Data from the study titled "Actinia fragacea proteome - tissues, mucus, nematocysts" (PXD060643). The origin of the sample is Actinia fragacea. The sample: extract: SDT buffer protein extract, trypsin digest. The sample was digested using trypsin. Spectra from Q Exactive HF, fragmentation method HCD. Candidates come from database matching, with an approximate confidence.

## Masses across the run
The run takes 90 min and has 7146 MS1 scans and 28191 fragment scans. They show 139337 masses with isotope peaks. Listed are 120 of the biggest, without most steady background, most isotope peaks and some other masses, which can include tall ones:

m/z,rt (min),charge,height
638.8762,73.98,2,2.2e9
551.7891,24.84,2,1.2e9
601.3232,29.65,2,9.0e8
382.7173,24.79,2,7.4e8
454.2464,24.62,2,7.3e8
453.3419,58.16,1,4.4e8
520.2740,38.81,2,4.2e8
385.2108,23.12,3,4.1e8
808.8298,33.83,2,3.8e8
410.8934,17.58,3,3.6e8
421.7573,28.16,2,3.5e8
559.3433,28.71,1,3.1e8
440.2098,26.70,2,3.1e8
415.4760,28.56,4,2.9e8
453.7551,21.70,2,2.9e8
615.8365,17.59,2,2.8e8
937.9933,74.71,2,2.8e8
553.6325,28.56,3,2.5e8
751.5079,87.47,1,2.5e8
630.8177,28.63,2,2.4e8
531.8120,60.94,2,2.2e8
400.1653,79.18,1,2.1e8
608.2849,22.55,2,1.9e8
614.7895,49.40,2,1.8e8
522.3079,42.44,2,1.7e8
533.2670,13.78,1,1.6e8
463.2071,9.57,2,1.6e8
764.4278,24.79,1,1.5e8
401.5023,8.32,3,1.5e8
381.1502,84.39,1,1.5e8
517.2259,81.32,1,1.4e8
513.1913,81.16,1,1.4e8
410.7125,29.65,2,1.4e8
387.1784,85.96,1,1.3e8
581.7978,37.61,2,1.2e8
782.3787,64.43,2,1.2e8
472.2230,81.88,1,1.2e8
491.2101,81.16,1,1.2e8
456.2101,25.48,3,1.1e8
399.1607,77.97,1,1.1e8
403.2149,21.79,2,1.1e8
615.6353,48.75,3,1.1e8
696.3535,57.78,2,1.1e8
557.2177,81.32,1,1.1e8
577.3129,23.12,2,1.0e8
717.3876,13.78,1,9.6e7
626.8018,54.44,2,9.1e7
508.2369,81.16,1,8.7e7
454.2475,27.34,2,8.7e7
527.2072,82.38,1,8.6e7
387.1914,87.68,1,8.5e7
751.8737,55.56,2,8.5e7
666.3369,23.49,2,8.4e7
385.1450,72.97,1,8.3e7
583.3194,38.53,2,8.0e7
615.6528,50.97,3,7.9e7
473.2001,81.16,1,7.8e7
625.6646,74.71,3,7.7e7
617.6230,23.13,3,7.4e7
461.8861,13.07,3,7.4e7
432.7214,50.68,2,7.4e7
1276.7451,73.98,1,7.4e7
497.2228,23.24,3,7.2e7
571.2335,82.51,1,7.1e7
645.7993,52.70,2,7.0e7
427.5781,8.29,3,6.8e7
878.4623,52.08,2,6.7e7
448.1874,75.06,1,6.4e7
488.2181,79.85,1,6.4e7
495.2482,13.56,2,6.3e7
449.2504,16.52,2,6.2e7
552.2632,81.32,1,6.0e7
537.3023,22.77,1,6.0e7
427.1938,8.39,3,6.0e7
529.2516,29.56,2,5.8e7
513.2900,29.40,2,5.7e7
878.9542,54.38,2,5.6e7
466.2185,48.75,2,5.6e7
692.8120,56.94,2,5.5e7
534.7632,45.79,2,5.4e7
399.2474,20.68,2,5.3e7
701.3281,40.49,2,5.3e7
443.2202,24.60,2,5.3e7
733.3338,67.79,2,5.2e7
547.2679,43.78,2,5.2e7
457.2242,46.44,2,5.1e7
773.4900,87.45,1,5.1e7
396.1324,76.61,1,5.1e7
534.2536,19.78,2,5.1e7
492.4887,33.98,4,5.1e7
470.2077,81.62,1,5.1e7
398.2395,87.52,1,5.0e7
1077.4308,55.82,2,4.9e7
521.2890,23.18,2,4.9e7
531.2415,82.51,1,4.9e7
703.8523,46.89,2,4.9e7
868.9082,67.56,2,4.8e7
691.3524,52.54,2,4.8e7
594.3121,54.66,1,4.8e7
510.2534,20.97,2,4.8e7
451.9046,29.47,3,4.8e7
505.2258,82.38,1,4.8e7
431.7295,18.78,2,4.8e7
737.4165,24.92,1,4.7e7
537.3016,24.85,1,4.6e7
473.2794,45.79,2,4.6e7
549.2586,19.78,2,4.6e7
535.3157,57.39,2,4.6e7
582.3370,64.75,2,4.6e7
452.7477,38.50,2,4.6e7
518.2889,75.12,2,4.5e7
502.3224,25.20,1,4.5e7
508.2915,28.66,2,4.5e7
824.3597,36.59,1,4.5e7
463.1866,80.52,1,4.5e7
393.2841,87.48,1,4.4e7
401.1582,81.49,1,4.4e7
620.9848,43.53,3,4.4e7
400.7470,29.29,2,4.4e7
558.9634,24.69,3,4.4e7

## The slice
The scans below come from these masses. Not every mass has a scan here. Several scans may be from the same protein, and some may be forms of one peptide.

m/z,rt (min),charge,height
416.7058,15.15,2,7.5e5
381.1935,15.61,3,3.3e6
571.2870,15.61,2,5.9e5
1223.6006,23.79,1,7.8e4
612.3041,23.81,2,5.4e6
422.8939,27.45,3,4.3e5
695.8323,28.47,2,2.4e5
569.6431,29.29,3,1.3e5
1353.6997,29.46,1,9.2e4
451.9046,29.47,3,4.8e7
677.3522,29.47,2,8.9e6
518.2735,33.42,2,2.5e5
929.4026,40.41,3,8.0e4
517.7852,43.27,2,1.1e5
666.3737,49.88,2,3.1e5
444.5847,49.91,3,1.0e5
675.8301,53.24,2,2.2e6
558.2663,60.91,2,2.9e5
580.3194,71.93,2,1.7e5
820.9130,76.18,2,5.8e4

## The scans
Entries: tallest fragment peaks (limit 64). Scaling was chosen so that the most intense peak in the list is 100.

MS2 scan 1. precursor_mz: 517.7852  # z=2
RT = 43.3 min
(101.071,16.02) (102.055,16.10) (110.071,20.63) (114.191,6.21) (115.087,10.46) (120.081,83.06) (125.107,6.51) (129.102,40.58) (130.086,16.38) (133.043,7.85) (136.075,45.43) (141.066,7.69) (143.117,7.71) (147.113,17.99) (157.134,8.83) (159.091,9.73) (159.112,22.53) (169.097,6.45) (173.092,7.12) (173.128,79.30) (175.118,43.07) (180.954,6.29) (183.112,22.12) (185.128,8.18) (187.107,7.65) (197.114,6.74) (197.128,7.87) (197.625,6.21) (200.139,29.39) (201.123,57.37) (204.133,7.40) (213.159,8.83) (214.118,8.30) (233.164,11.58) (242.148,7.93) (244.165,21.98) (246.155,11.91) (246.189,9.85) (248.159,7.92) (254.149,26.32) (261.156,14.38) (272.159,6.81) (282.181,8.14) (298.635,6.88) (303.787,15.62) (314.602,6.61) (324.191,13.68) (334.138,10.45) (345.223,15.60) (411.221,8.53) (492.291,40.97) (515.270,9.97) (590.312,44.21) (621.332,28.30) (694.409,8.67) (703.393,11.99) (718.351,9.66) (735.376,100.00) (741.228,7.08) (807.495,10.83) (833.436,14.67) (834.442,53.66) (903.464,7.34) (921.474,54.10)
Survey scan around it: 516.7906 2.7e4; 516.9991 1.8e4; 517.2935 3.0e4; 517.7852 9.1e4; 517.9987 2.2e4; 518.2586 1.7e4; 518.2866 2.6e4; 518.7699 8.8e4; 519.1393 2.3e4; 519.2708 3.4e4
Peptide matches: {"LSVNEFVAR": "confident, 99%"}
Peak identities:
(101.071,16.02) [n/a] (102.055,16.10) [immonium E] (110.071,20.63) [n/a] (114.191,6.21) [n/a] (115.087,10.46) [n/a] (120.081,83.06) [immonium F] (125.107,6.51) [n/a] (129.102,40.58) [n/a] (130.086,16.38) [n/a] (133.043,7.85) [n/a] (136.075,45.43) [n/a] (141.066,7.69) [n/a] (143.117,7.71) [n/a] (147.113,17.99) [n/a] (157.134,8.83) [n/a] (159.091,9.73) [n/a] (159.112,22.53) [SV-CO internal] (169.097,6.45) [SV-H2O internal] (173.092,7.12) [n/a] (173.128,79.30) [a2] (175.118,43.07) [y1] (180.954,6.29) [n/a] (183.112,22.12) [b2-H2O] (185.128,8.18) [n/a] (187.107,7.65) [SV internal] (197.114,6.74) [n/a] (197.128,7.87) [n/a] (197.625,6.21) [n/a] (200.139,29.39) [n/a] (201.123,57.37) [b2] (204.133,7.40) [n/a] (213.159,8.83) [n/a] (214.118,8.30) [VN internal] (233.164,11.58) [n/a] (242.148,7.93) [n/a] (244.165,21.98) [n/a] (246.155,11.91) [y2] (246.189,9.85) [n/a] (248.159,7.92) [n/a] (254.149,26.32) [n/a] (261.156,14.38) [n/a] (272.159,6.81) [n/a] (282.181,8.14) [b3-H2O] (298.635,6.88) [n/a] (303.787,15.62) [n/a] (314.602,6.61) [n/a] (324.191,13.68) [n/a] (334.138,10.45) [n/a] (345.223,15.60) [y3] (411.221,8.53) [n/a] (492.291,40.97) [y4] (515.270,9.97) [n/a] (590.312,44.21) [n/a] (621.332,28.30) [y5] (694.409,8.67) [n/a] (703.393,11.99) [n/a] (718.351,9.66) [y6-NH3] (735.376,100.00) [y6] (741.228,7.08) [n/a] (807.495,10.83) [n/a] (833.436,14.67) [n/a] (834.442,53.66) [y7] (903.464,7.34) [y8-H2O] (921.474,54.10) [y8]

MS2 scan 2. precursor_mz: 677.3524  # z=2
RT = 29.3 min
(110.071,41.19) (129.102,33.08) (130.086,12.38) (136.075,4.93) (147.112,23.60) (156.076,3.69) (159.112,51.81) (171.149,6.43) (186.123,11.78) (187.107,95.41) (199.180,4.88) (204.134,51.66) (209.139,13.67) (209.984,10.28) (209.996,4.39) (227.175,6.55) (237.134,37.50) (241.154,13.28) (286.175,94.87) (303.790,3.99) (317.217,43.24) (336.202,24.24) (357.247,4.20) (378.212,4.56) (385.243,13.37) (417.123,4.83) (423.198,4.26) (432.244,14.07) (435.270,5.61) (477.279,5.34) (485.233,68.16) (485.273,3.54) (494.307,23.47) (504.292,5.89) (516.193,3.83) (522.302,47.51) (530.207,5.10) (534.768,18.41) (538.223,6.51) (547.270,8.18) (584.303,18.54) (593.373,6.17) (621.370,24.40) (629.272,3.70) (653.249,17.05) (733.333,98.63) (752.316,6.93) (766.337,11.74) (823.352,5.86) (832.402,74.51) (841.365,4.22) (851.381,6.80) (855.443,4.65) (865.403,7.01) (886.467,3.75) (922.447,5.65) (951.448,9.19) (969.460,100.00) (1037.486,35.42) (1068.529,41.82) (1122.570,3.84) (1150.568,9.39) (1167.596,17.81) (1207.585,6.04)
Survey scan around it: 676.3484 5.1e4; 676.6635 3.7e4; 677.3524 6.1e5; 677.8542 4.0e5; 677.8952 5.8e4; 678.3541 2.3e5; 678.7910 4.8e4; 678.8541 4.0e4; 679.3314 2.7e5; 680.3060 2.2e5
Peptide matches: {"SVVVHVGEDDLGK": "confident, 99%"}
Peak identities:
(110.071,41.19) [immonium H] (129.102,33.08) [y1-H2O] (130.086,12.38) [y1-NH3] (136.075,4.93) [n/a] (147.112,23.60) [y1] (156.076,3.69) [n/a] (159.112,51.81) [a2] (171.149,6.43) [n/a] (186.123,11.78) [y2-H2O] (187.107,95.41) [b2] (199.180,4.88) [n/a] (204.134,51.66) [y2] (209.139,13.67) [VH-CO internal] (209.984,10.28) [n/a] (209.996,4.39) [n/a] (227.175,6.55) [n/a] (237.134,37.50) [VH internal] (241.154,13.28) [n/a] (286.175,94.87) [b3] (303.790,3.99) [n/a] (317.217,43.24) [y3] (336.202,24.24) [VVH internal] (357.247,4.20) [a4] (378.212,4.56) [n/a] (385.243,13.37) [b4] (417.123,4.83) [GEDD internal] (423.198,4.26) [HVGE internal] (432.244,14.07) [y4] (435.270,5.61) [VVVH internal] (477.279,5.34) [n/a] (485.233,68.16) [y9++] (485.273,3.54) [n/a] (494.307,23.47) [a5] (504.292,5.89) [b5-H2O] (516.193,3.83) [n/a] (522.302,47.51) [b5] (530.207,5.10) [n/a] (534.768,18.41) [y10++] (538.223,6.51) [n/a] (547.270,8.18) [y5] (584.303,18.54) [y11++] (593.373,6.17) [a6] (621.370,24.40) [b6] (629.272,3.70) [n/a] (653.249,17.05) [n/a] (733.333,98.63) [y7] (752.316,6.93) [n/a] (766.337,11.74) [n/a] (823.352,5.86) [n/a] (832.402,74.51) [y8] (841.365,4.22) [n/a] (851.381,6.80) [n/a] (855.443,4.65) [n/a] (865.403,7.01) [n/a] (886.467,3.75) [n/a] (922.447,5.65) [n/a] (951.448,9.19) [y9-H2O] (969.460,100.00) [y9] (1037.486,35.42) [b10] (1068.529,41.82) [y10] (1122.570,3.84) [a11] (1150.568,9.39) [b11] (1167.596,17.81) [y11] (1207.585,6.04) [b12]

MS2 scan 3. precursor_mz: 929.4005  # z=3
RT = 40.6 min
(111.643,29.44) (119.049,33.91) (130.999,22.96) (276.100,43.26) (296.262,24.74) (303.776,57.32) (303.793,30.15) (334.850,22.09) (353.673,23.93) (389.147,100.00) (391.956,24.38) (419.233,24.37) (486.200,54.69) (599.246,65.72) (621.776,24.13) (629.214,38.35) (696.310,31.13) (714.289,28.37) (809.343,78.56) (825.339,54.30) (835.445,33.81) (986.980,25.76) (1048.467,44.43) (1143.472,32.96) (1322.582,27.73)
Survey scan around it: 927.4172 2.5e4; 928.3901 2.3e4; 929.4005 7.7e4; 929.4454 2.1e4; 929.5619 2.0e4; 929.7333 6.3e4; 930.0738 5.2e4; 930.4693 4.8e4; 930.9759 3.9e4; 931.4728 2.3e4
Peptide matches: unidentified

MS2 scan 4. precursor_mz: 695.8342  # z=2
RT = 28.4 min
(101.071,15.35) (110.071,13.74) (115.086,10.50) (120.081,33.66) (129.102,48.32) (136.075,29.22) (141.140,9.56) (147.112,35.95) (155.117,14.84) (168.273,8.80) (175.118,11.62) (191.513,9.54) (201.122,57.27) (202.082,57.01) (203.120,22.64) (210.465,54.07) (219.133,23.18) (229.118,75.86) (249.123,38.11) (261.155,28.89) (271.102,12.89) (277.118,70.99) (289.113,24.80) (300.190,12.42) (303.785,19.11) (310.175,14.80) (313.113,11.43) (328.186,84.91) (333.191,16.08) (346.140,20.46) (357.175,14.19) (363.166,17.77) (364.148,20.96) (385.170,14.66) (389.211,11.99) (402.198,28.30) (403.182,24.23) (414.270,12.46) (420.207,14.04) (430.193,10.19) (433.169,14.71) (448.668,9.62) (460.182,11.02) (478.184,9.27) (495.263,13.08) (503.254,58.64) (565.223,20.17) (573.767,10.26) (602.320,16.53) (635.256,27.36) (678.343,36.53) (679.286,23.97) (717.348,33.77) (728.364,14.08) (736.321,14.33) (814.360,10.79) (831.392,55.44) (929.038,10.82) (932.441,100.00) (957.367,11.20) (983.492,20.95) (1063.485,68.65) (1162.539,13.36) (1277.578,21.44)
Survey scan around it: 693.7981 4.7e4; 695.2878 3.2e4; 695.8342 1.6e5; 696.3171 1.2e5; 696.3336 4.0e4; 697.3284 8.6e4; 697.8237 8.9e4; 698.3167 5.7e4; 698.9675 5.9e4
Peptide matches: {"LDVMTNDVNQNK": "confident, 99%"}
Peak identities:
(101.071,15.35) [immonium Q] (110.071,13.74) [n/a] (115.086,10.50) [n/a] (120.081,33.66) [n/a] (129.102,48.32) [y1-H2O] (136.075,29.22) [n/a] (141.140,9.56) [n/a] (147.112,35.95) [y1] (155.117,14.84) [n/a] (168.273,8.80) [n/a] (175.118,11.62) [n/a] (191.513,9.54) [n/a] (201.122,57.27) [a2] (202.082,57.01) [n/a] (203.120,22.64) [n/a] (210.465,54.07) [n/a] (219.133,23.18) [n/a] (229.118,75.86) [b2] (249.123,38.11) [n/a] (261.155,28.89) [y2] (271.102,12.89) [n/a] (277.118,70.99) [n/a] (289.113,24.80) [n/a] (300.190,12.42) [a3] (303.785,19.11) [n/a] (310.175,14.80) [b3-H2O] (313.113,11.43) [n/a] (328.186,84.91) [b3] (333.191,16.08) [n/a] (346.140,20.46) [DVM internal] (357.175,14.19) [n/a] (363.166,17.77) [n/a] (364.148,20.96) [n/a] (385.170,14.66) [n/a] (389.211,11.99) [y3] (402.198,28.30) [n/a] (403.182,24.23) [n/a] (414.270,12.46) [n/a] (420.207,14.04) [n/a] (430.193,10.19) [TNDV internal] (433.169,14.71) [n/a] (448.668,9.62) [n/a] (460.182,11.02) [n/a] (478.184,9.27) [n/a] (495.263,13.08) [n/a] (503.254,58.64) [y4] (565.223,20.17) [n/a] (573.767,10.26) [n/a] (602.320,16.53) [y5] (635.256,27.36) [n/a] (678.343,36.53) [n/a] (679.286,23.97) [n/a] (717.348,33.77) [y6] (728.364,14.08) [n/a] (736.321,14.33) [n/a] (814.360,10.79) [y7-NH3] (831.392,55.44) [y7] (929.038,10.82) [n/a] (932.441,100.00) [y8] (957.367,11.20) [n/a] (983.492,20.95) [n/a] (1063.485,68.65) [y9] (1162.539,13.36) [y10] (1277.578,21.44) [y11]

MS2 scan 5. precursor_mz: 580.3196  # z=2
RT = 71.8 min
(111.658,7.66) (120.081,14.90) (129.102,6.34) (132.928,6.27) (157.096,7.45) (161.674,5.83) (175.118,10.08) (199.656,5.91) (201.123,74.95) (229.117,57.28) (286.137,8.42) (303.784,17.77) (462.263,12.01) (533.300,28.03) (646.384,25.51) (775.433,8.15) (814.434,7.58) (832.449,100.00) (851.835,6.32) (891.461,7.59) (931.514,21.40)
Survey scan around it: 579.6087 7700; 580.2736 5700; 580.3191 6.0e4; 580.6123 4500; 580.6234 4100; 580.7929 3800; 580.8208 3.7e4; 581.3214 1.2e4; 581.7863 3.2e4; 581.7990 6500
Peptide matches: {"DLVGEIASSLR": "confident, 99%"}
Peak identities:
(111.658,7.66) [n/a] (120.081,14.90) [n/a] (129.102,6.34) [VG-CO internal] (132.928,6.27) [n/a] (157.096,7.45) [VG internal] (161.674,5.83) [n/a] (175.118,10.08) [y1] (199.656,5.91) [n/a] (201.123,74.95) [a2] (229.117,57.28) [b2] (286.137,8.42) [VGE internal] (303.784,17.77) [n/a] (462.263,12.01) [y4] (533.300,28.03) [y5] (646.384,25.51) [y6] (775.433,8.15) [y7] (814.434,7.58) [y8-H2O] (832.449,100.00) [y8] (851.835,6.32) [n/a] (891.461,7.59) [n/a] (931.514,21.40) [y9]

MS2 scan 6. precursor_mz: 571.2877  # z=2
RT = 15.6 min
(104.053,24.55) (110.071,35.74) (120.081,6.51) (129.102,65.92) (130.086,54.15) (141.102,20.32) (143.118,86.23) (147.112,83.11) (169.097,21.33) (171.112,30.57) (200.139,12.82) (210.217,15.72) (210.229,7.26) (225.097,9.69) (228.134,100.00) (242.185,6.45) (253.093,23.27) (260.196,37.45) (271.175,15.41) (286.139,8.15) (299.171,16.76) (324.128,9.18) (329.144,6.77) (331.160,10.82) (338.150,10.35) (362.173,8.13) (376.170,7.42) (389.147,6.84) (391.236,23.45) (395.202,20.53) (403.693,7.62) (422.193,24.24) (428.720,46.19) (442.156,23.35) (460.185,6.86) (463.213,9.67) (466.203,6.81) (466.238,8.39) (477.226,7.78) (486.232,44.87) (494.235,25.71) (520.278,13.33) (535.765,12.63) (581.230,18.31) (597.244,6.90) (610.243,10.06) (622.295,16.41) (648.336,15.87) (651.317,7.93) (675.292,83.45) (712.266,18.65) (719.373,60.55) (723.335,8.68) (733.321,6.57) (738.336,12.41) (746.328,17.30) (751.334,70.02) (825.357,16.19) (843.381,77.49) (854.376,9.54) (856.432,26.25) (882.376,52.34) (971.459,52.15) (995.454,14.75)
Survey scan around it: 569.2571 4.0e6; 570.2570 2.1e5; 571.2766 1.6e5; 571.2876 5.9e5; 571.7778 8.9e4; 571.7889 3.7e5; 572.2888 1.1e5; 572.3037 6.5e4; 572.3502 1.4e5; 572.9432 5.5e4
Peptide matches: {"AVDHAQEMLK": "confident, 99%"}
Peak identities:
(104.053,24.55) [immonium M] (110.071,35.74) [immonium H] (120.081,6.51) [n/a] (129.102,65.92) [y1-H2O] (130.086,54.15) [y1-NH3] (141.102,20.32) [n/a] (143.118,86.23) [a2] (147.112,83.11) [y1] (169.097,21.33) [n/a] (171.112,30.57) [b2] (200.139,12.82) [n/a] (210.217,15.72) [n/a] (210.229,7.26) [n/a] (225.097,9.69) [DH-CO internal] (228.134,100.00) [n/a] (242.185,6.45) [y2-H2O] (253.093,23.27) [DH internal] (260.196,37.45) [y2] (271.175,15.41) [n/a] (286.139,8.15) [b3] (299.171,16.76) [n/a] (324.128,9.18) [DHA internal] (329.144,6.77) [AQE internal] (331.160,10.82) [n/a] (338.150,10.35) [n/a] (362.173,8.13) [n/a] (376.170,7.42) [b7++] (389.147,6.84) [QEM internal] (391.236,23.45) [y3] (395.202,20.53) [n/a] (403.693,7.62) [n/a] (422.193,24.24) [n/a] (428.720,46.19) [y7++] (442.156,23.35) [n/a] (460.185,6.86) [AQEM internal] (463.213,9.67) [n/a] (466.203,6.81) [HAQE internal] (466.238,8.39) [a5] (477.226,7.78) [y8-H2O++] (486.232,44.87) [y8++] (494.235,25.71) [b5] (520.278,13.33) [y4] (535.765,12.63) [y9++] (581.230,18.31) [n/a] (597.244,6.90) [n/a] (610.243,10.06) [n/a] (622.295,16.41) [b6] (648.336,15.87) [y5] (651.317,7.93) [n/a] (675.292,83.45) [n/a] (712.266,18.65) [n/a] (719.373,60.55) [y6] (723.335,8.68) [a7] (733.321,6.57) [b7-H2O] (738.336,12.41) [n/a] (746.328,17.30) [n/a] (751.334,70.02) [b7] (825.357,16.19) [n/a] (843.381,77.49) [n/a] (854.376,9.54) [a8] (856.432,26.25) [y7] (882.376,52.34) [b8] (971.459,52.15) [y8] (995.454,14.75) [b9]

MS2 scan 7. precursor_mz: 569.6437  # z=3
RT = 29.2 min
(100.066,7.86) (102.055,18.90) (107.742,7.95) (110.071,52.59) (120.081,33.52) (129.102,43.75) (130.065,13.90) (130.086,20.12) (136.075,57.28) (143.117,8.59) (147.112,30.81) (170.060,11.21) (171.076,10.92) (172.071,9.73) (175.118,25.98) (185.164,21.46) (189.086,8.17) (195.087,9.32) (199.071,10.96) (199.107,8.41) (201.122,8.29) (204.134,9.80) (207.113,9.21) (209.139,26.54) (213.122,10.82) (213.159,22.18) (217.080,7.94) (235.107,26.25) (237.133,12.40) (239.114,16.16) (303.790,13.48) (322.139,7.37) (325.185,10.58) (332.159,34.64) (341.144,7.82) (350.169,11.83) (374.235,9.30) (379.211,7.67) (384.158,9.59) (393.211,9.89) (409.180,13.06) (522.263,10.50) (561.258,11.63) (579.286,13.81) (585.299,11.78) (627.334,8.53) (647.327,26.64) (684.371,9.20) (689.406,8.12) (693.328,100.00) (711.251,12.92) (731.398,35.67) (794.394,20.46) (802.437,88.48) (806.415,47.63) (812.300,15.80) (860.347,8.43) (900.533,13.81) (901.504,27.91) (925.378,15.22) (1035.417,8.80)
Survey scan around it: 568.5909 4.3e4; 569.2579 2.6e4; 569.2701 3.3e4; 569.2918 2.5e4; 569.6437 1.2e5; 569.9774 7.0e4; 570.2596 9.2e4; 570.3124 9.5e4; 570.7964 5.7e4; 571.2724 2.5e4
Peptide matches: {"HVGDLGNIVAGK(+57.02)DGVAK": "leaning, 70%"}
Peak identities:
(100.066,7.86) [n/a] (102.055,18.90) [n/a] (107.742,7.95) [n/a] (110.071,52.59) [immonium H] (120.081,33.52) [n/a] (129.102,43.75) [y1-H2O] (130.065,13.90) [n/a] (130.086,20.12) [y1-NH3] (136.075,57.28) [n/a] (143.117,8.59) [n/a] (147.112,30.81) [y1] (170.060,11.21) [n/a] (171.076,10.92) [n/a] (172.071,9.73) [GN internal] (175.118,25.98) [n/a] (185.164,21.46) [IV-CO internal] (189.086,8.17) [n/a] (195.087,9.32) [n/a] (199.071,10.96) [n/a] (199.107,8.41) [n/a] (201.122,8.29) [y2-NH3] (204.134,9.80) [n/a] (207.113,9.21) [n/a] (209.139,26.54) [a2] (213.122,10.82) [n/a] (213.159,22.18) [IV internal] (217.080,7.94) [n/a] (235.107,26.25) [n/a] (237.133,12.40) [b2] (239.114,16.16) [n/a] (303.790,13.48) [n/a] (322.139,7.37) [n/a] (325.185,10.58) [n/a] (332.159,34.64) [n/a] (341.144,7.82) [n/a] (350.169,11.83) [n/a] (374.235,9.30) [y4] (379.211,7.67) [n/a] (384.158,9.59) [n/a] (393.211,9.89) [y8-NH3++] (409.180,13.06) [b4] (522.263,10.50) [b5] (561.258,11.63) [n/a] (579.286,13.81) [b6] (585.299,11.78) [n/a] (627.334,8.53) [n/a] (647.327,26.64) [n/a] (684.371,9.20) [n/a] (689.406,8.12) [n/a] (693.328,100.00) [b7] (711.251,12.92) [n/a] (731.398,35.67) [y7] (794.394,20.46) [n/a] (802.437,88.48) [y8] (806.415,47.63) [b8] (812.300,15.80) [n/a] (860.347,8.43) [n/a] (900.533,13.81) [n/a] (901.504,27.91) [y9] (925.378,15.22) [n/a] (1035.417,8.80) [n/a]

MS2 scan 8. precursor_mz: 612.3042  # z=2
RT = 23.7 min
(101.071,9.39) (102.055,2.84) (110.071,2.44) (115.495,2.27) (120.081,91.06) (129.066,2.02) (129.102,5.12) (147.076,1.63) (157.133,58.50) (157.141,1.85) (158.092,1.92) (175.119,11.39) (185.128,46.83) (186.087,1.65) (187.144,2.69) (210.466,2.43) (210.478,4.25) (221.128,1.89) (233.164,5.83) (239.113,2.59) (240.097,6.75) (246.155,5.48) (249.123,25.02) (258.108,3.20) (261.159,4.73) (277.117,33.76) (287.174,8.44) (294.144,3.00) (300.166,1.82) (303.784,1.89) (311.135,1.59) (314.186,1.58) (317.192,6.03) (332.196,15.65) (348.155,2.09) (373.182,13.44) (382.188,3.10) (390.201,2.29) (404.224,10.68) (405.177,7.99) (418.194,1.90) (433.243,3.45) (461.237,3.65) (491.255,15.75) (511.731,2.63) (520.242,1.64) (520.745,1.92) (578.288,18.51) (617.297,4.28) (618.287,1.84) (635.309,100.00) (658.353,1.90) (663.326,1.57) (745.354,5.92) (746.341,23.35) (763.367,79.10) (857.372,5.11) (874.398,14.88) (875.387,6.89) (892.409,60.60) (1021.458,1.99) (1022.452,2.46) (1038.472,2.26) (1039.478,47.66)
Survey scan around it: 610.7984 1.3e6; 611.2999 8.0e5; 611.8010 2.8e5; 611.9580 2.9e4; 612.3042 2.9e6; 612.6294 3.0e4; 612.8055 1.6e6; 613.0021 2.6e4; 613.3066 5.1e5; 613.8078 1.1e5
Peptide matches: {"ALFEQGSSSAAR": "confident, 99%"}
Peak identities:
(101.071,9.39) [immonium Q] (102.055,2.84) [immonium E] (110.071,2.44) [n/a] (115.495,2.27) [n/a] (120.081,91.06) [immonium F] (129.066,2.02) [n/a] (129.102,5.12) [n/a] (147.076,1.63) [n/a] (157.133,58.50) [a2] (157.141,1.85) [n/a] (158.092,1.92) [y1-NH3] (175.119,11.39) [y1] (185.128,46.83) [b2] (186.087,1.65) [QG internal] (187.144,2.69) [n/a] (210.466,2.43) [n/a] (210.478,4.25) [n/a] (221.128,1.89) [n/a] (233.164,5.83) [LF-CO internal] (239.113,2.59) [n/a] (240.097,6.75) [EQ-H2O internal] (246.155,5.48) [y2] (249.123,25.02) [FE-CO internal] (258.108,3.20) [EQ internal] (261.159,4.73) [LF internal] (277.117,33.76) [FE internal] (287.174,8.44) [n/a] (294.144,3.00) [n/a] (300.166,1.82) [y3-NH3] (303.784,1.89) [n/a] (311.135,1.59) [n/a] (314.186,1.58) [b3-H2O] (317.192,6.03) [y3] (332.196,15.65) [b3] (348.155,2.09) [n/a] (373.182,13.44) [y8-H2O++] (382.188,3.10) [y8++] (390.201,2.29) [LFE internal] (404.224,10.68) [y4] (405.177,7.99) [FEQ internal] (418.194,1.90) [n/a] (433.243,3.45) [a4] (461.237,3.65) [b4] (491.255,15.75) [y5] (511.731,2.63) [y10-NH3++] (520.242,1.64) [y10++] (520.745,1.92) [y10++ M+1] (578.288,18.51) [y6] (617.297,4.28) [y7-H2O] (618.287,1.84) [y7-NH3] (635.309,100.00) [y7] (658.353,1.90) [n/a] (663.326,1.57) [n/a] (745.354,5.92) [y8-H2O] (746.341,23.35) [y8-NH3] (763.367,79.10) [y8] (857.372,5.11) [n/a] (874.398,14.88) [y9-H2O] (875.387,6.89) [y9-NH3] (892.409,60.60) [y9] (1021.458,1.99) [y10-H2O] (1022.452,2.46) [y10-NH3] (1038.472,2.26) [n/a] (1039.478,47.66) [y10]

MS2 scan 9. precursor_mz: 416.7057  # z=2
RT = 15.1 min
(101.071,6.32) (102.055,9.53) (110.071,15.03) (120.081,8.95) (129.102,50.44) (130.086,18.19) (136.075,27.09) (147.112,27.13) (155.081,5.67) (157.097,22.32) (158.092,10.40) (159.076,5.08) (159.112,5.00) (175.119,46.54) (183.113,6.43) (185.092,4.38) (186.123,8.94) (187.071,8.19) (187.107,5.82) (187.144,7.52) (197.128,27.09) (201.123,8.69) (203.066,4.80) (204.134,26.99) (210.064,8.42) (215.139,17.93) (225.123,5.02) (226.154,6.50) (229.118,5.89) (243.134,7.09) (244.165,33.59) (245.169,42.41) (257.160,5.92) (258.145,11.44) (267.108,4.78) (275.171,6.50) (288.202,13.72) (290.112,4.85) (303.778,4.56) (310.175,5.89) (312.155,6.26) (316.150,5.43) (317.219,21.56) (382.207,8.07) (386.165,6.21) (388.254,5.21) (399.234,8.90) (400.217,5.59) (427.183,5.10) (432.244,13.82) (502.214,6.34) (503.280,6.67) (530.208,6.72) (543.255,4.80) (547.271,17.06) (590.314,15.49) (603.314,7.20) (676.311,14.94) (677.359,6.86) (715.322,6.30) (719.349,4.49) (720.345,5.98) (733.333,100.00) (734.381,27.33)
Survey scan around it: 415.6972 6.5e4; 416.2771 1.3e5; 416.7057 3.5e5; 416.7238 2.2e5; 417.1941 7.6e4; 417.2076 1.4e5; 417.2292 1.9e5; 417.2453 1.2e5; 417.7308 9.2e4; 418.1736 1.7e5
Relative to scan 2, the neutral mass is about 521.29 Da lighter. Shared peaks include that scan's y1, y2, y3, y4, y5 and y7.
Peptide matches: {"VGEDDLGK": "confident, 99%"}
Peak identities:
(101.071,6.32) [n/a] (102.055,9.53) [immonium E] (110.071,15.03) [n/a] (120.081,8.95) [n/a] (129.102,50.44) [a2] (130.086,18.19) [y1-NH3] (136.075,27.09) [n/a] (147.112,27.13) [y1] (155.081,5.67) [n/a] (157.097,22.32) [b2] (158.092,10.40) [n/a] (159.076,5.08) [n/a] (159.112,5.00) [n/a] (175.119,46.54) [n/a] (183.113,6.43) [n/a] (185.092,4.38) [n/a] (186.123,8.94) [y2-H2O] (187.071,8.19) [n/a] (187.107,5.82) [y2-NH3] (187.144,7.52) [n/a] (197.128,27.09) [n/a] (201.123,8.69) [n/a] (203.066,4.80) [n/a] (204.134,26.99) [y2] (210.064,8.42) [n/a] (215.139,17.93) [n/a] (225.123,5.02) [n/a] (226.154,6.50) [n/a] (229.118,5.89) [n/a] (243.134,7.09) [n/a] (244.165,33.59) [n/a] (245.169,42.41) [n/a] (257.160,5.92) [n/a] (258.145,11.44) [a3] (267.108,4.78) [n/a] (275.171,6.50) [n/a] (288.202,13.72) [n/a] (290.112,4.85) [n/a] (303.778,4.56) [n/a] (310.175,5.89) [n/a] (312.155,6.26) [n/a] (316.150,5.43) [n/a] (317.219,21.56) [y3] (382.207,8.07) [n/a] (386.165,6.21) [n/a] (388.254,5.21) [n/a] (399.234,8.90) [n/a] (400.217,5.59) [n/a] (427.183,5.10) [n/a] (432.244,13.82) [y4] (502.214,6.34) [n/a] (503.280,6.67) [n/a] (530.208,6.72) [n/a] (543.255,4.80) [n/a] (547.271,17.06) [y5] (590.314,15.49) [n/a] (603.314,7.20) [n/a] (676.311,14.94) [y6] (677.359,6.86) [n/a] (715.322,6.30) [y7-H2O] (719.349,4.49) [n/a] (720.345,5.98) [n/a] (733.333,100.00) [y7] (734.381,27.33) [n/a]

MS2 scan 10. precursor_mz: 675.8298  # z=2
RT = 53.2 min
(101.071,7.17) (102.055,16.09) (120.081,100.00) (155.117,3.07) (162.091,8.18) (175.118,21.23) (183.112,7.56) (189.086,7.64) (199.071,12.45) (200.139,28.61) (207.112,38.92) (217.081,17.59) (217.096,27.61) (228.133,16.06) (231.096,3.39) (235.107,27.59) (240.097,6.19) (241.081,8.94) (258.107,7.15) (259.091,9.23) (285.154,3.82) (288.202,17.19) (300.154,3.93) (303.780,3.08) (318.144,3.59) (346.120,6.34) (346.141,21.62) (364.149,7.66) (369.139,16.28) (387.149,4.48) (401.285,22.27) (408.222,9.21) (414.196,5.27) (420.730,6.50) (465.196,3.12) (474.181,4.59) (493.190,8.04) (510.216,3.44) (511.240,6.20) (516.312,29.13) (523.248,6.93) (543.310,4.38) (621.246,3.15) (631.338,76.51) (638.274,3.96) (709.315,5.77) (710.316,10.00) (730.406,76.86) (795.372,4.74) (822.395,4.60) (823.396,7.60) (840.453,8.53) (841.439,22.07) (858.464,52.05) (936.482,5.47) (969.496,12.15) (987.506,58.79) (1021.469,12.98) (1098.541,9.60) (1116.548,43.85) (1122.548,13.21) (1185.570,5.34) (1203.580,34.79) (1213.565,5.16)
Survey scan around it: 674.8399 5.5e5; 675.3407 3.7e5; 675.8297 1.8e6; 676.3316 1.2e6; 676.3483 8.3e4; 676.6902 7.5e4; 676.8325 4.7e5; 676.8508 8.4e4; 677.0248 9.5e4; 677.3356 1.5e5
Peptide matches: {"FSEEQVDDILR": "confident, 99%"}
Peak identities:
(101.071,7.17) [immonium Q] (102.055,16.09) [immonium E] (120.081,100.00) [immonium F] (155.117,3.07) [n/a] (162.091,8.18) [n/a] (175.118,21.23) [y1] (183.112,7.56) [n/a] (189.086,7.64) [SE-CO internal] (199.071,12.45) [SE-H2O internal] (200.139,28.61) [QV-CO internal] (207.112,38.92) [a2] (217.081,17.59) [SE internal] (217.096,27.61) [b2-H2O] (228.133,16.06) [QV internal] (231.096,3.39) [EE-CO internal] (235.107,27.59) [b2] (240.097,6.19) [EQ-H2O internal] (241.081,8.94) [EE-H2O internal] (258.107,7.15) [EQ internal] (259.091,9.23) [EE internal] (285.154,3.82) [n/a] (288.202,17.19) [y2] (300.154,3.93) [n/a] (303.780,3.08) [n/a] (318.144,3.59) [n/a] (346.120,6.34) [SEE internal] (346.141,21.62) [b3-H2O] (364.149,7.66) [b3] (369.139,16.28) [EEQ-H2O internal] (387.149,4.48) [EEQ internal] (401.285,22.27) [y3] (408.222,9.21) [n/a] (414.196,5.27) [n/a] (420.730,6.50) [y7-H2O++] (465.196,3.12) [a4] (474.181,4.59) [SEEQ internal] (493.190,8.04) [b4] (510.216,3.44) [n/a] (511.240,6.20) [n/a] (516.312,29.13) [y4] (523.248,6.93) [n/a] (543.310,4.38) [n/a] (621.246,3.15) [b5] (631.338,76.51) [y5] (638.274,3.96) [n/a] (709.315,5.77) [n/a] (710.316,10.00) [n/a] (730.406,76.86) [y6] (795.372,4.74) [n/a] (822.395,4.60) [n/a] (823.396,7.60) [n/a] (840.453,8.53) [y7-H2O] (841.439,22.07) [y7-NH3] (858.464,52.05) [y7] (936.482,5.47) [n/a] (969.496,12.15) [y8-H2O] (987.506,58.79) [y8] (1021.469,12.98) [n/a] (1098.541,9.60) [y9-H2O] (1116.548,43.85) [y9] (1122.548,13.21) [n/a] (1185.570,5.34) [y10-H2O] (1203.580,34.79) [y10] (1213.565,5.16) [n/a]

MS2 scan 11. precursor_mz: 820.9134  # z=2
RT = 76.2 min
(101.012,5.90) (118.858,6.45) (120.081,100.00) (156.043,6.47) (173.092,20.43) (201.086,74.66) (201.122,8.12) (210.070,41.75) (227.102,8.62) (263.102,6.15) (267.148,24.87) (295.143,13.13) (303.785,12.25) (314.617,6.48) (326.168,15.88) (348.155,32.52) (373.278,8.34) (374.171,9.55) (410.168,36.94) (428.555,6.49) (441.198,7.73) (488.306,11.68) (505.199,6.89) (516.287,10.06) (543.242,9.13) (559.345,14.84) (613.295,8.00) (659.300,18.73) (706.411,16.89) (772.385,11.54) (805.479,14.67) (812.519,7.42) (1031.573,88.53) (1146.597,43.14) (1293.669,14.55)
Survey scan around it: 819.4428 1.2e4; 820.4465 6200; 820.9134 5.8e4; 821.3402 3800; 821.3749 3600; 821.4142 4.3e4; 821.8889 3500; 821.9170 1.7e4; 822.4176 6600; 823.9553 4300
Peptide matches: no reliable match

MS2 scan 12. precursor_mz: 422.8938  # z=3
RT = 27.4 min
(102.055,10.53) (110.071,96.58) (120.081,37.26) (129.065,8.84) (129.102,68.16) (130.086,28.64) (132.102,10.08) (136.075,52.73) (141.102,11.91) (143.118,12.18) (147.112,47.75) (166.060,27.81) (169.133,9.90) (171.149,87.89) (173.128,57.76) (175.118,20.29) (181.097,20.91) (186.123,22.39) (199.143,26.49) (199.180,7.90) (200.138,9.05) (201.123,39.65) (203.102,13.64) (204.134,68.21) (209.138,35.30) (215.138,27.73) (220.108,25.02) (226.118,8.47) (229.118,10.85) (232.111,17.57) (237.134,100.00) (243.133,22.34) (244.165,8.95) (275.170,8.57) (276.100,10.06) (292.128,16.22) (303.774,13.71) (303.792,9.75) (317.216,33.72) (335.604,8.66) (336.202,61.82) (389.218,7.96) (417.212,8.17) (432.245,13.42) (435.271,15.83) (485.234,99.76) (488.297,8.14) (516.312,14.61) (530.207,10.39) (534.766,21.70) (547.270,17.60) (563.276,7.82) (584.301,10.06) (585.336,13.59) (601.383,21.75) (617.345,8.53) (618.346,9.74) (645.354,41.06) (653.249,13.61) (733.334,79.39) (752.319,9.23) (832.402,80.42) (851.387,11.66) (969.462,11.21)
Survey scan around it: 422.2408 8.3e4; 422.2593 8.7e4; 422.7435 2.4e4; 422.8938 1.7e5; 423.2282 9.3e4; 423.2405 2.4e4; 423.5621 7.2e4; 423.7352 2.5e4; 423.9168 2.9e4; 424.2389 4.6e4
Against scan 2, the neutral mass is about 87.03 Da lighter. Recurring here: scan 2's y4, y5, y7, y8, y9, y9++, y10++ and y11++. Moved by the same mass: scan 2's b3 to 199.143 (b2 here), b5 to 435.271 (b4 here).
Peptide matches: {"VVVHVGEDDLGK": "confident, 99%"}
Peak identities:
(102.055,10.53) [immonium E] (110.071,96.58) [immonium H] (120.081,37.26) [n/a] (129.065,8.84) [n/a] (129.102,68.16) [y1-H2O] (130.086,28.64) [y1-NH3] (132.102,10.08) [n/a] (136.075,52.73) [n/a] (141.102,11.91) [n/a] (143.118,12.18) [n/a] (147.112,47.75) [y1] (166.060,27.81) [n/a] (169.133,9.90) [n/a] (171.149,87.89) [a2] (173.128,57.76) [n/a] (175.118,20.29) [n/a] (181.097,20.91) [n/a] (186.123,22.39) [y2-H2O] (199.143,26.49) [b2] (199.180,7.90) [n/a] (200.138,9.05) [n/a] (201.123,39.65) [DL-CO internal] (203.102,13.64) [n/a] (204.134,68.21) [y2] (209.138,35.30) [VH-CO internal] (215.138,27.73) [n/a] (220.108,25.02) [n/a] (226.118,8.47) [n/a] (229.118,10.85) [DL internal] (232.111,17.57) [n/a] (237.134,100.00) [VH internal] (243.133,22.34) [n/a] (244.165,8.95) [n/a] (275.170,8.57) [n/a] (276.100,10.06) [n/a] (292.128,16.22) [n/a] (303.774,13.71) [n/a] (303.792,9.75) [n/a] (317.216,33.72) [y3] (335.604,8.66) [n/a] (336.202,61.82) [VVH internal] (389.218,7.96) [n/a] (417.212,8.17) [n/a] (432.245,13.42) [y4] (435.271,15.83) [b4] (485.234,99.76) [y9++] (488.297,8.14) [n/a] (516.312,14.61) [n/a] (530.207,10.39) [n/a] (534.766,21.70) [y10++] (547.270,17.60) [y5] (563.276,7.82) [n/a] (584.301,10.06) [y11++] (585.336,13.59) [n/a] (601.383,21.75) [n/a] (617.345,8.53) [n/a] (618.346,9.74) [n/a] (645.354,41.06) [n/a] (653.249,13.61) [n/a] (733.334,79.39) [y7] (752.319,9.23) [n/a] (832.402,80.42) [y8] (851.387,11.66) [n/a] (969.462,11.21) [y9]

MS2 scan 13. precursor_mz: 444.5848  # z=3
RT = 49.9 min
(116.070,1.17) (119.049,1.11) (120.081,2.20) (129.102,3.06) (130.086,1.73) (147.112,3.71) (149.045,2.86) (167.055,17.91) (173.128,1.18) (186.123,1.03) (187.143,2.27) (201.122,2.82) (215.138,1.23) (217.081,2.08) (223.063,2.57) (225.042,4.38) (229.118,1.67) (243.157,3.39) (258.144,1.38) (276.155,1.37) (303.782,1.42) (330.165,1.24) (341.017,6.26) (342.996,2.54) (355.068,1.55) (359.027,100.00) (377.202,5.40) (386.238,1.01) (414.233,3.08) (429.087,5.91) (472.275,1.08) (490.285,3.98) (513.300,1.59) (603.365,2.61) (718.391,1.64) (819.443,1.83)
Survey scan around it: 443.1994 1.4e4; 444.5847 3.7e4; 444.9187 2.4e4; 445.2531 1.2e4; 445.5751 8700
Peptide matches: {"GKDLVTDLLTEK": "confident, 99%"}
Peak identities:
(116.070,1.17) [n/a] (119.049,1.11) [n/a] (120.081,2.20) [n/a] (129.102,3.06) [y1-H2O] (130.086,1.73) [y1-NH3] (147.112,3.71) [y1] (149.045,2.86) [n/a] (167.055,17.91) [n/a] (173.128,1.18) [n/a] (186.123,1.03) [b2] (187.143,2.27) [n/a] (201.122,2.82) [n/a] (215.138,1.23) [n/a] (217.081,2.08) [n/a] (223.063,2.57) [n/a] (225.042,4.38) [n/a] (229.118,1.67) [n/a] (243.157,3.39) [n/a] (258.144,1.38) [y2-H2O] (276.155,1.37) [y2] (303.782,1.42) [n/a] (330.165,1.24) [n/a] (341.017,6.26) [n/a] (342.996,2.54) [n/a] (355.068,1.55) [n/a] (359.027,100.00) [n/a] (377.202,5.40) [y3] (386.238,1.01) [a4] (414.233,3.08) [b4] (429.087,5.91) [n/a] (472.275,1.08) [y4-H2O] (490.285,3.98) [y4] (513.300,1.59) [b5] (603.365,2.61) [y5] (718.391,1.64) [y6] (819.443,1.83) [y7]

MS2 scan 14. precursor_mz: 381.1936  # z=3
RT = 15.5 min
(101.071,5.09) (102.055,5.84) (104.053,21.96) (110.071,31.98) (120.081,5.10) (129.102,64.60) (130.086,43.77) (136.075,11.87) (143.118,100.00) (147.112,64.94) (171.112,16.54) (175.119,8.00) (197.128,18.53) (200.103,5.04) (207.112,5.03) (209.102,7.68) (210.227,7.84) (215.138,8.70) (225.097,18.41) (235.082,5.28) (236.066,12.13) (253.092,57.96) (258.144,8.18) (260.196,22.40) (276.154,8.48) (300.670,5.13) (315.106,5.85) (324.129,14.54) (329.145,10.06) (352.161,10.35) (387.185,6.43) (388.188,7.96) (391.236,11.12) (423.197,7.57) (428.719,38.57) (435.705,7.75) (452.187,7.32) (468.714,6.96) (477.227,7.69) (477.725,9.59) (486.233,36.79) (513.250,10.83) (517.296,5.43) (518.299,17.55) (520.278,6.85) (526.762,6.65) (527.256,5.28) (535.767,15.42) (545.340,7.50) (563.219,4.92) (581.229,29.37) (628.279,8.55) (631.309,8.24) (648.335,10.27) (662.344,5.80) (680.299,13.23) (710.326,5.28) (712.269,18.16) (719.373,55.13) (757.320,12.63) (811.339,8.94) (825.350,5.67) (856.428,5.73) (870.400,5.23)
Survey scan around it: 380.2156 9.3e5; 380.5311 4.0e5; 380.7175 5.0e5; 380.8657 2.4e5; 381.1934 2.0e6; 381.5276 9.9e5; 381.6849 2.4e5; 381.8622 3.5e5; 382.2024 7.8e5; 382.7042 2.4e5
The same neutral mass as scan 6, at another charge and at about the same time. The peaks in common include scan 6's y3, y4, y5, y6, y7, y7++, y8++ and y9++.
Peptide matches: {"AVDHAQEMLK": "confident, 99%"}
Peak identities:
(101.071,5.09) [immonium Q] (102.055,5.84) [immonium E] (104.053,21.96) [immonium M] (110.071,31.98) [immonium H] (120.081,5.10) [n/a] (129.102,64.60) [y1-H2O] (130.086,43.77) [y1-NH3] (136.075,11.87) [n/a] (143.118,100.00) [a2] (147.112,64.94) [y1] (171.112,16.54) [b2] (175.119,8.00) [n/a] (197.128,18.53) [n/a] (200.103,5.04) [AQ internal] (207.112,5.03) [n/a] (209.102,7.68) [HA internal] (210.227,7.84) [n/a] (215.138,8.70) [n/a] (225.097,18.41) [DH-CO internal] (235.082,5.28) [n/a] (236.066,12.13) [n/a] (253.092,57.96) [DH internal] (258.144,8.18) [a3] (260.196,22.40) [y2] (276.154,8.48) [n/a] (300.670,5.13) [n/a] (315.106,5.85) [n/a] (324.129,14.54) [DHA internal] (329.145,10.06) [AQE internal] (352.161,10.35) [VDH internal] (387.185,6.43) [n/a] (388.188,7.96) [n/a] (391.236,11.12) [y3] (423.197,7.57) [b4] (428.719,38.57) [y7++] (435.705,7.75) [n/a] (452.187,7.32) [DHAQ internal] (468.714,6.96) [n/a] (477.227,7.69) [y8-H2O++] (477.725,9.59) [n/a] (486.233,36.79) [y8++] (513.250,10.83) [n/a] (517.296,5.43) [n/a] (518.299,17.55) [n/a] (520.278,6.85) [y4] (526.762,6.65) [y9-H2O++] (527.256,5.28) [y9-NH3++] (535.767,15.42) [y9++] (545.340,7.50) [n/a] (563.219,4.92) [n/a] (581.229,29.37) [n/a] (628.279,8.55) [n/a] (631.309,8.24) [y5-NH3] (648.335,10.27) [y5] (662.344,5.80) [n/a] (680.299,13.23) [n/a] (710.326,5.28) [n/a] (712.269,18.16) [n/a] (719.373,55.13) [y6] (757.320,12.63) [n/a] (811.339,8.94) [n/a] (825.350,5.67) [n/a] (856.428,5.73) [y7] (870.400,5.23) [n/a]

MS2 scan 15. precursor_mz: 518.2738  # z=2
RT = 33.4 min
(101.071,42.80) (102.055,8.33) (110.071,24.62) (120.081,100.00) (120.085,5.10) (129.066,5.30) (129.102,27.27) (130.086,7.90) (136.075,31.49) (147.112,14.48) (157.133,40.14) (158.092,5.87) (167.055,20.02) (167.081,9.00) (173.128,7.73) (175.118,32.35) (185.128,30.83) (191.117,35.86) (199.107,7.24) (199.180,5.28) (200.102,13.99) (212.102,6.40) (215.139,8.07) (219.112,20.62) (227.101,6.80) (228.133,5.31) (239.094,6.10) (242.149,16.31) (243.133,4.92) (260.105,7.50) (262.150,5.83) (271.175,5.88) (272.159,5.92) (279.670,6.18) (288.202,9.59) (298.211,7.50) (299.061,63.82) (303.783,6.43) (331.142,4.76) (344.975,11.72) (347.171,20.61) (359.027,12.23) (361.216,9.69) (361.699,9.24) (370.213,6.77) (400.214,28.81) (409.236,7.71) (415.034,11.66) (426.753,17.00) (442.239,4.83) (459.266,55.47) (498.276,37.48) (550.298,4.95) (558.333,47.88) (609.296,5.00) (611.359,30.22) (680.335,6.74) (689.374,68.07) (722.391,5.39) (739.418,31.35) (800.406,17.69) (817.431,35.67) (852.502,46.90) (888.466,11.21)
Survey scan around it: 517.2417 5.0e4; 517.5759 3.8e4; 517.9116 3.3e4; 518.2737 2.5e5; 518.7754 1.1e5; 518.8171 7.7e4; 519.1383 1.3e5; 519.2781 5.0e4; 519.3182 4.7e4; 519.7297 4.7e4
Peptide matches: {"FAQMVGNIR": "confident, 99%"}
Peak identities:
(101.071,42.80) [immonium Q] (102.055,8.33) [n/a] (110.071,24.62) [n/a] (120.081,100.00) [immonium F] (120.085,5.10) [n/a] (129.066,5.30) [n/a] (129.102,27.27) [n/a] (130.086,7.90) [n/a] (136.075,31.49) [n/a] (147.112,14.48) [n/a] (157.133,40.14) [n/a] (158.092,5.87) [y1-NH3] (167.055,20.02) [n/a] (167.081,9.00) [n/a] (173.128,7.73) [n/a] (175.118,32.35) [y1] (185.128,30.83) [n/a] (191.117,35.86) [a2] (199.107,7.24) [n/a] (199.180,5.28) [n/a] (200.102,13.99) [n/a] (212.102,6.40) [n/a] (215.139,8.07) [n/a] (219.112,20.62) [b2] (227.101,6.80) [n/a] (228.133,5.31) [n/a] (239.094,6.10) [n/a] (242.149,16.31) [n/a] (243.133,4.92) [n/a] (260.105,7.50) [n/a] (262.150,5.83) [n/a] (271.175,5.88) [y2-NH3] (272.159,5.92) [n/a] (279.670,6.18) [y5++] (288.202,9.59) [y2] (298.211,7.50) [n/a] (299.061,63.82) [n/a] (303.783,6.43) [n/a] (331.142,4.76) [AQM internal] (344.975,11.72) [n/a] (347.171,20.61) [b3] (359.027,12.23) [n/a] (361.216,9.69) [n/a] (361.699,9.24) [n/a] (370.213,6.77) [n/a] (400.214,28.81) [n/a] (409.236,7.71) [n/a] (415.034,11.66) [n/a] (426.753,17.00) [n/a] (442.239,4.83) [y4-NH3] (459.266,55.47) [y4] (498.276,37.48) [n/a] (550.298,4.95) [n/a] (558.333,47.88) [y5] (609.296,5.00) [n/a] (611.359,30.22) [n/a] (680.335,6.74) [n/a] (689.374,68.07) [y6] (722.391,5.39) [n/a] (739.418,31.35) [n/a] (800.406,17.69) [y7-NH3] (817.431,35.67) [y7] (852.502,46.90) [n/a] (888.466,11.21) [y8]

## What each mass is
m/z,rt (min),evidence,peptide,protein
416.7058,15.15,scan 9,VGEDDLGK,Superoxide dismutase [Cu-Zn] (A0A6P8IYQ1)
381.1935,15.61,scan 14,AVDHAQEMLK,Tetraspanin (A0A6P8IWL4)
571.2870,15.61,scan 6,AVDHAQEMLK,Tetraspanin (A0A6P8IWL4)
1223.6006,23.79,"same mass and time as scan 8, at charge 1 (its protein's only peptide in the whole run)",ALFEQGSSSAAR,Xin actin-binding repeat-containing protein 2-like isoform X2 (A0A6P8H2I3) (rests on one peptide)
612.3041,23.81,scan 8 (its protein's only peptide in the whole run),ALFEQGSSSAAR,Xin actin-binding repeat-containing protein 2-like isoform X2 (A0A6P8H2I3) (rests on one peptide)
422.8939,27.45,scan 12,VVVHVGEDDLGK,Superoxide dismutase [Cu-Zn] (A0A6P8IYQ1)
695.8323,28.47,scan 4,LDVMTNDVNQNK,V-type proton ATPase subunit G (A0A6P8HZH9)
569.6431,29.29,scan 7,HVGDLGNIVAGK(+57.02)DGVAK (uncertain),"Superoxide dismutase [Cu-Zn] (A0A6P8IYQ1), if the peptide is right"
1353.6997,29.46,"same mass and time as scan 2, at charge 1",SVVVHVGEDDLGK,Superoxide dismutase [Cu-Zn] (A0A6P8IYQ1)
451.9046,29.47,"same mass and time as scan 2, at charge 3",SVVVHVGEDDLGK,Superoxide dismutase [Cu-Zn] (A0A6P8IYQ1)
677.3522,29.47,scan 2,SVVVHVGEDDLGK,Superoxide dismutase [Cu-Zn] (A0A6P8IYQ1)
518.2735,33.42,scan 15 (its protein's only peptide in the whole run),FAQMVGNIR,Ectin-like (A0A6P8HSU5) (rests on one peptide)
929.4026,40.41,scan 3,no label,-
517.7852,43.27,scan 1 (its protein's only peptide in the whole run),LSVNEFVAR,Uncharacterized protein LOC116291411 (A0A6P8HFA3) (rests on one peptide)
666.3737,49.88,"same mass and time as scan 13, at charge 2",GKDLVTDLLTEK,Far upstream element-binding protein 3-like isoform X1 (A0A6P8H924)
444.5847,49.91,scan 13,GKDLVTDLLTEK,Far upstream element-binding protein 3-like isoform X1 (A0A6P8H924)
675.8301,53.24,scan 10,FSEEQVDDILR,Myosin regulatory light chain 12B-like (A0A6P8HJB2)
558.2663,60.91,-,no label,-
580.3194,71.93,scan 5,DLVGEIASSLR,alpha-L-fucosidase (A0A6P8I364)
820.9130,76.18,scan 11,no label,-

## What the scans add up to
- Scans 2, 9 and 12: 3 peptides of Superoxide dismutase [Cu-Zn] (LOC116305326, A0A6P8IYQ1, Actinia tenebrosa). These scans cover residues 115-127 of its 153 residues. Scan 7 may belong here too.